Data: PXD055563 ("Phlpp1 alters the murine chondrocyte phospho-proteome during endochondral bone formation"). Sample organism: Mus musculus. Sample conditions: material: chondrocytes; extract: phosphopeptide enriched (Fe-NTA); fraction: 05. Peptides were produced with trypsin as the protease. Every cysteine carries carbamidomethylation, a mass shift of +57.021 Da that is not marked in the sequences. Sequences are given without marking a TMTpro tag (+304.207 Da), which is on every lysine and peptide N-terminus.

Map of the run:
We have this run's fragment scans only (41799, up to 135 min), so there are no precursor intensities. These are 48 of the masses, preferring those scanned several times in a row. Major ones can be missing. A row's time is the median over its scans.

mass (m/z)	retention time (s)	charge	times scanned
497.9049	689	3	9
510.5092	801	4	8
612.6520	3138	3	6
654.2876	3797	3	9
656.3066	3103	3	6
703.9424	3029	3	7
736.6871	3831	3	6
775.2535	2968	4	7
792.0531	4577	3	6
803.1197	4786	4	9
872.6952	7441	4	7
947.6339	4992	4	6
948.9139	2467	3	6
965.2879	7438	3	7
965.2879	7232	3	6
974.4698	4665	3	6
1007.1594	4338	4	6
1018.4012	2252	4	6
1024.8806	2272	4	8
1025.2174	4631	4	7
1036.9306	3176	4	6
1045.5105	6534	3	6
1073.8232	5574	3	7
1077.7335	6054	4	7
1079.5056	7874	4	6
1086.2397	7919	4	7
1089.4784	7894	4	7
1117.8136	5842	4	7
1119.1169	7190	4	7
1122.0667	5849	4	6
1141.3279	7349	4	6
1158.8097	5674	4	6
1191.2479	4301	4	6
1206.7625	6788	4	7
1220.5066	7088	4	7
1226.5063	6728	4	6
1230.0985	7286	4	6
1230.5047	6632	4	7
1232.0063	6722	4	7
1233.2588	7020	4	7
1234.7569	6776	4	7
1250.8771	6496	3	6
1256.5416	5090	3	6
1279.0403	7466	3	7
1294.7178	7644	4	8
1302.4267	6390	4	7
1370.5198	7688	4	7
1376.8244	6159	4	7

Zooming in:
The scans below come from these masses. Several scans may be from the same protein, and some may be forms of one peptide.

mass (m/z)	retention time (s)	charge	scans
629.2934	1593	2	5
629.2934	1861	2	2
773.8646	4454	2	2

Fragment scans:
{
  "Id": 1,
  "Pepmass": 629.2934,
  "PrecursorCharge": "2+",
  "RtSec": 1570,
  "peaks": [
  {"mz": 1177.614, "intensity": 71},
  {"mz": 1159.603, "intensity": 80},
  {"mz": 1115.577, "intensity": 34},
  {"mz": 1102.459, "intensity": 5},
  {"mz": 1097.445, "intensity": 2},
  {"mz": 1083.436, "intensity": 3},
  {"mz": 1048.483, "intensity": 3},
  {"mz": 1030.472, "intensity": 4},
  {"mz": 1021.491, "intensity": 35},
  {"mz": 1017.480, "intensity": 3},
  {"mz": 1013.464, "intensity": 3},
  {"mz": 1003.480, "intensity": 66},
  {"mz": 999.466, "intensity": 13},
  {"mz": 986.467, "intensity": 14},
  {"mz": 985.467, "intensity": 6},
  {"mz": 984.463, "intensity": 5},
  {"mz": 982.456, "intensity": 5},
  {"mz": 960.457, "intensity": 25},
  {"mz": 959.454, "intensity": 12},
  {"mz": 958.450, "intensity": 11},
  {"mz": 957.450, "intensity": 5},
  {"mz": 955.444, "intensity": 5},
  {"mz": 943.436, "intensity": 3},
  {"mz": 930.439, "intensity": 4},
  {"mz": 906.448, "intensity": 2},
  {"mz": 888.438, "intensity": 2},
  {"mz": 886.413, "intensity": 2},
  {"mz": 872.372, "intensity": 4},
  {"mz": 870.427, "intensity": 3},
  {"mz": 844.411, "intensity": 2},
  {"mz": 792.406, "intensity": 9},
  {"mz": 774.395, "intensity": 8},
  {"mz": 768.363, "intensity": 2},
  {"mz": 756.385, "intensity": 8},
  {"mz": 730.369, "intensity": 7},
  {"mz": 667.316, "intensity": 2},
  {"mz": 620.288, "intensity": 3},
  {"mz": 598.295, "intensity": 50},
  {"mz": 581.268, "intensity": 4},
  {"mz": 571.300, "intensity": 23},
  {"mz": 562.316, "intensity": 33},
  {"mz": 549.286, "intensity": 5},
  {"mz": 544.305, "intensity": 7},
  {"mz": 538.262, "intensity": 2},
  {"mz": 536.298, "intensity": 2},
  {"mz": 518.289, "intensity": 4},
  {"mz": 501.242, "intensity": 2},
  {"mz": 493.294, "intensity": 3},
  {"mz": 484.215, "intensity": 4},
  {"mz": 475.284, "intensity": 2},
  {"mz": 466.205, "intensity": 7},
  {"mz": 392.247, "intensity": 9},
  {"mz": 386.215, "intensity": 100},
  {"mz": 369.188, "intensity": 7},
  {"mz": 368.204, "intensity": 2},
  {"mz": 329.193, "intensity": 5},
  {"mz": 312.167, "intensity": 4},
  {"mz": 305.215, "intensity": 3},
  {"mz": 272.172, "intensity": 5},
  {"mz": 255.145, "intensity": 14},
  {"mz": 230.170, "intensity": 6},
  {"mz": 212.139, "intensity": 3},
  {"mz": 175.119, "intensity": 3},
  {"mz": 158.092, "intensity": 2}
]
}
Candidate: STS[+79.9663]PDGGPR (prob. 99%)
From: GRB10-interacting GYF protein 1 (Gigyf1, Q99MR1)
Assigned peaks: 158.092 (y1-NH3) | 175.119 (y1) | 255.145 (y2-NH3) | 272.172 (y2) | 305.215 (tag ion) | 312.167 (y3-NH3) | 329.193 (y3) | 368.204 (y4-H2O) | 369.188 (y4-NH3) | 386.215 (y4) | 392.247 (b1) | 475.284 (b2-H2O) | 484.215 (y5-NH3) | 493.294 (b2) | 501.242 (y5) | 562.316 (b3-H3PO4) | 581.268 (y6-NH3) | 598.295 (y6) | 620.288 (precursor-H2O 2+) | 667.316 (y7-H3PO4) | 768.363 (y8-H3PO4) | 774.395 (b5-H3PO4) | 872.372 (b5) | 888.438 (b7-H3PO4)

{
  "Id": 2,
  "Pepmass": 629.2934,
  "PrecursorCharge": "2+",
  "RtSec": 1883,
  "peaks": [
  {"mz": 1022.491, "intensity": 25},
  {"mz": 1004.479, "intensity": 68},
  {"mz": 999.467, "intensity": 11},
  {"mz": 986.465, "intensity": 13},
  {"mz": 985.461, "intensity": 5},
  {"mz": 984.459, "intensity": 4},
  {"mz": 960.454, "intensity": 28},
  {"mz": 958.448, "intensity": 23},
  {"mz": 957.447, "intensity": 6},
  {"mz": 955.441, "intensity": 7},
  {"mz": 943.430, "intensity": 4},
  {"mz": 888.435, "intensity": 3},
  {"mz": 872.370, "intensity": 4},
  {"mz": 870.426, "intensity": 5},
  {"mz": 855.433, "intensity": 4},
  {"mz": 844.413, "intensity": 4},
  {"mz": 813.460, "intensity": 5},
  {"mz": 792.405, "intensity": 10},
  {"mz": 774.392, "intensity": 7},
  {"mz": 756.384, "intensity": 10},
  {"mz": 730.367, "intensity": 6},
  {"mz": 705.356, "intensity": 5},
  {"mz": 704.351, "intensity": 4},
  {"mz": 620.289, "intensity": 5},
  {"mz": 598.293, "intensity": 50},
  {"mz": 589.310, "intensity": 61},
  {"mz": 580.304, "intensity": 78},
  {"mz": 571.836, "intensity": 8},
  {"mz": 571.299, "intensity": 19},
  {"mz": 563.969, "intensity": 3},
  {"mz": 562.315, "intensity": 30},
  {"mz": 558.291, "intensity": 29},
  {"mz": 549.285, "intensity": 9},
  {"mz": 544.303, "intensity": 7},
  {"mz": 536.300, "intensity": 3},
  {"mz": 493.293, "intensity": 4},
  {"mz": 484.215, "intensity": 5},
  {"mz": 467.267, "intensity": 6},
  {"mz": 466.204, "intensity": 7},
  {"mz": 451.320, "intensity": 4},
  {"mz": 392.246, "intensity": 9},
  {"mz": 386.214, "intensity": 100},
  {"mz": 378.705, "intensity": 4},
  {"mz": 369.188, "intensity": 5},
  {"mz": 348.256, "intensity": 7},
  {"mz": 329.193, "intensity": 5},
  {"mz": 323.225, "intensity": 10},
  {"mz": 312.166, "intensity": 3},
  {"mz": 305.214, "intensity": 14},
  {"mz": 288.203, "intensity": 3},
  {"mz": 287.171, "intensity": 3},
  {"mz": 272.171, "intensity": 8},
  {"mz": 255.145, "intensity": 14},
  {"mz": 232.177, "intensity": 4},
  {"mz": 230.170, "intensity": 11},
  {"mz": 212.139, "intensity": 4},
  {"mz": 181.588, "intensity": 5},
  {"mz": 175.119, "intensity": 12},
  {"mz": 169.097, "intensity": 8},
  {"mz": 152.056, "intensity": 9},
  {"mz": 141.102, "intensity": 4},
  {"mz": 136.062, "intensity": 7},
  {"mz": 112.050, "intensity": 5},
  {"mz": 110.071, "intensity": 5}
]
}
The same precursor as scan 1, but 5 min later. The peaks in common include that scan's b1, b2, b5, y1, y2, y3, y4 and y6.
Candidate: STS[+79.9663]PDGGPR (prob. 99%)
From: GRB10-interacting GYF protein 1 (Gigyf1, Q99MR1)
Assigned peaks: 175.119 (y1) | 255.145 (y2-NH3) | 272.171 (y2) | 305.214 (tag ion) | 312.166 (y3-NH3) | 329.193 (y3) | 369.188 (y4-NH3) | 386.214 (y4) | 392.246 (b1) | 484.215 (y5-NH3) | 493.293 (b2) | 562.315 (b3-H3PO4) | 580.304 (precursor-H3PO4 2+) | 598.293 (y6) | 620.289 (precursor-H2O 2+) | 774.392 (b5-H3PO4) | 872.370 (b5) | 888.435 (b7-H3PO4)

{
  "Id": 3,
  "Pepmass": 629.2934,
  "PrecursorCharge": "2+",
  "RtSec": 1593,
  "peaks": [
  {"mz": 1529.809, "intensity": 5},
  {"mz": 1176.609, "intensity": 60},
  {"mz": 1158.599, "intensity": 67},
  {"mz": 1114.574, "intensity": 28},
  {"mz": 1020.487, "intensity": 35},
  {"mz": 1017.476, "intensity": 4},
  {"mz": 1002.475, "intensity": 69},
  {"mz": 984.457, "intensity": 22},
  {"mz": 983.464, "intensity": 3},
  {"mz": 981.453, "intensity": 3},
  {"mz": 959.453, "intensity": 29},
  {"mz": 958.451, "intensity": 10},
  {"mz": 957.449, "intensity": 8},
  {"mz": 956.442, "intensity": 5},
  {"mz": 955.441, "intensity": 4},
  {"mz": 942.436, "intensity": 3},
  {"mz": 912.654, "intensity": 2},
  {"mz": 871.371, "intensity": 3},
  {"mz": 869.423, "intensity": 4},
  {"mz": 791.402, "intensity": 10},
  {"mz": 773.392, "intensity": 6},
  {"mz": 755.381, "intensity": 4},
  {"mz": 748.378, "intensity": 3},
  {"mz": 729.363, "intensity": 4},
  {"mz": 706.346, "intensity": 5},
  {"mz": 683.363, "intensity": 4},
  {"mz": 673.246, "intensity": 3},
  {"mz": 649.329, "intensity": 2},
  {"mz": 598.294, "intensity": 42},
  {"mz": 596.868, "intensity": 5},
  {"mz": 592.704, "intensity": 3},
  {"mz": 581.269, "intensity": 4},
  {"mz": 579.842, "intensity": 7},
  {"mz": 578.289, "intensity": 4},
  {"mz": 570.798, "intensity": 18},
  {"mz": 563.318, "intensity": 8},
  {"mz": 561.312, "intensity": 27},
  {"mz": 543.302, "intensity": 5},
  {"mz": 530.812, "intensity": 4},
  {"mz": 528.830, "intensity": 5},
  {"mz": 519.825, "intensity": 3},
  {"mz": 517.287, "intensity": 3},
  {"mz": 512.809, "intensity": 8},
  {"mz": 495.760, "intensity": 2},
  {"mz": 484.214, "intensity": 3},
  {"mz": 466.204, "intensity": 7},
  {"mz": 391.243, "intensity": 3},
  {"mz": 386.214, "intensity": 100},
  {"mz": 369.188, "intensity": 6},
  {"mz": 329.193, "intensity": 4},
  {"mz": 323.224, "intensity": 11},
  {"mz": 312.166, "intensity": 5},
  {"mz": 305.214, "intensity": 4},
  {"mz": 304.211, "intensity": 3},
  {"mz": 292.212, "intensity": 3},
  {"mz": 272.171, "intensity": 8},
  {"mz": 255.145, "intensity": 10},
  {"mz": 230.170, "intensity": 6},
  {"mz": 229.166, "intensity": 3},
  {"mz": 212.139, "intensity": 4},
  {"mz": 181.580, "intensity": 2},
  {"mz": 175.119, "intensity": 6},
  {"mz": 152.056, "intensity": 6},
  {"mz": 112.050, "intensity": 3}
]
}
The same precursor as scan 1 and at about the same time. The peaks in common include that scan's y1, y2, y3, y4 and y6.
Candidate: STS[+79.9663]PDGGPR (prob. 70%); alternatively S[+79.9663]TSPDGGPR (prob. 20%); alternatively ST[+79.9663]SPDGGPR (prob. 10%)
The site of the modification is ambiguous.
From: GRB10-interacting GYF protein 1 (Gigyf1, Q99MR1)
Assigned peaks (first sequence): 175.119 (y1) | 255.145 (y2-NH3) | 272.171 (y2) | 305.214 (tag ion) | 312.166 (y3-NH3) | 329.193 (y3) | 369.188 (y4-NH3) | 386.214 (y4) | 484.214 (y5-NH3) | 581.269 (y6-NH3) | 598.294 (y6)

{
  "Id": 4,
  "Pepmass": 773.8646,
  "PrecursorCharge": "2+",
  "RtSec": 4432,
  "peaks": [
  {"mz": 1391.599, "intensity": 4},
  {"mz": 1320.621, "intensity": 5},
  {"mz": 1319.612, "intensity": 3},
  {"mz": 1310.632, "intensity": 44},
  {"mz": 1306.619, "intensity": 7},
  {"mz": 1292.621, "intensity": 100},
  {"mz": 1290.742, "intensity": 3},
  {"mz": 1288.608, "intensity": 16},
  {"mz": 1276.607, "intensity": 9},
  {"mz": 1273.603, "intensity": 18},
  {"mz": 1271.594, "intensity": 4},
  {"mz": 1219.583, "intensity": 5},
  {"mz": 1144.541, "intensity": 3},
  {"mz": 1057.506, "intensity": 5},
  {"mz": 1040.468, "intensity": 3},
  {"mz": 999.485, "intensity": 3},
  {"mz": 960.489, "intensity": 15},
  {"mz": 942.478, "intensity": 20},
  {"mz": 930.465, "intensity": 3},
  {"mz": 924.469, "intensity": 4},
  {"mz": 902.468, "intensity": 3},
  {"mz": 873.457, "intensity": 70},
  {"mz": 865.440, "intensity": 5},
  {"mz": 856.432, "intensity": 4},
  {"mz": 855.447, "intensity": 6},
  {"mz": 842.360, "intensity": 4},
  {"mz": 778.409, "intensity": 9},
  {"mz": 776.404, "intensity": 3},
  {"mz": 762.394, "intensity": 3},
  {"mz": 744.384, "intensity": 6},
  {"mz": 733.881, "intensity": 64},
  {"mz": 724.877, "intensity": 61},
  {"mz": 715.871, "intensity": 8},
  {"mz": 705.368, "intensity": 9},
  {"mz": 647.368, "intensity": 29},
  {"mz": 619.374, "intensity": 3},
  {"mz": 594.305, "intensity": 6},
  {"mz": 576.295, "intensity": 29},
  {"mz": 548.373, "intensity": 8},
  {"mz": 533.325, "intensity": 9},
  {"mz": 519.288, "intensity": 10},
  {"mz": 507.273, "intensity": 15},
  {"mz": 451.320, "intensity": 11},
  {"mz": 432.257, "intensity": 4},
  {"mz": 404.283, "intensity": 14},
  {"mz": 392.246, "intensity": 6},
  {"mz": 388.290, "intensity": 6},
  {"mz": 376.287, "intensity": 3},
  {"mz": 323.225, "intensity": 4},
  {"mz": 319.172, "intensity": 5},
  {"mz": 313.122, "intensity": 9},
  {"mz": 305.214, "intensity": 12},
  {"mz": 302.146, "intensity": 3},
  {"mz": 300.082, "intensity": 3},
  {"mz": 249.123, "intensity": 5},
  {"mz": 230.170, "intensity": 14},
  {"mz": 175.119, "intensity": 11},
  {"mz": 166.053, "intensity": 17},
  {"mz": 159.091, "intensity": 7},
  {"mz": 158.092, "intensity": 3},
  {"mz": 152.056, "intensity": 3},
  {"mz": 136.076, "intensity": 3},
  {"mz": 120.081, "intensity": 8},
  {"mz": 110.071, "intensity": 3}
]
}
Candidate: SDS[+79.9663]PAWSLSGR (prob. 99%)
From: PR domain zinc finger protein 2 (Prdm2, A2A7B5)
Assigned peaks: 158.092 (y1-NH3) | 159.091 (immonium W) | 175.119 (y1) | 302.146 (y3-NH3) | 305.214 (tag ion) | 319.172 (y3) | 392.246 (b1) | 432.257 (y4) | 507.273 (b2) | 519.288 (y5) | 576.295 (b3-H3PO4) | 705.368 (y6) | 724.877 (precursor-H3PO4 2+) | 744.384 (b5-H3PO4) | 776.404 (y7) | 842.360 (b5) | 855.447 (y8-H2O) | 856.432 (y8-NH3) | 873.457 (y8) | 930.465 (b6-H3PO4) | 942.478 (y9-H3PO4) | 1057.506 (y10-H3PO4)

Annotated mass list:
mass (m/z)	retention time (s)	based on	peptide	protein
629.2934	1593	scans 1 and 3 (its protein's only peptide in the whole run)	STS[+79.9663]PDGGPR	Gigyf1 (rests on one peptide)
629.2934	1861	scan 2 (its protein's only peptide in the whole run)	STS[+79.9663]PDGGPR	Gigyf1 (rests on one peptide)
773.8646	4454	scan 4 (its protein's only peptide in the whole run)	SDS[+79.9663]PAWSLSGR	Prdm2 (rests on one peptide)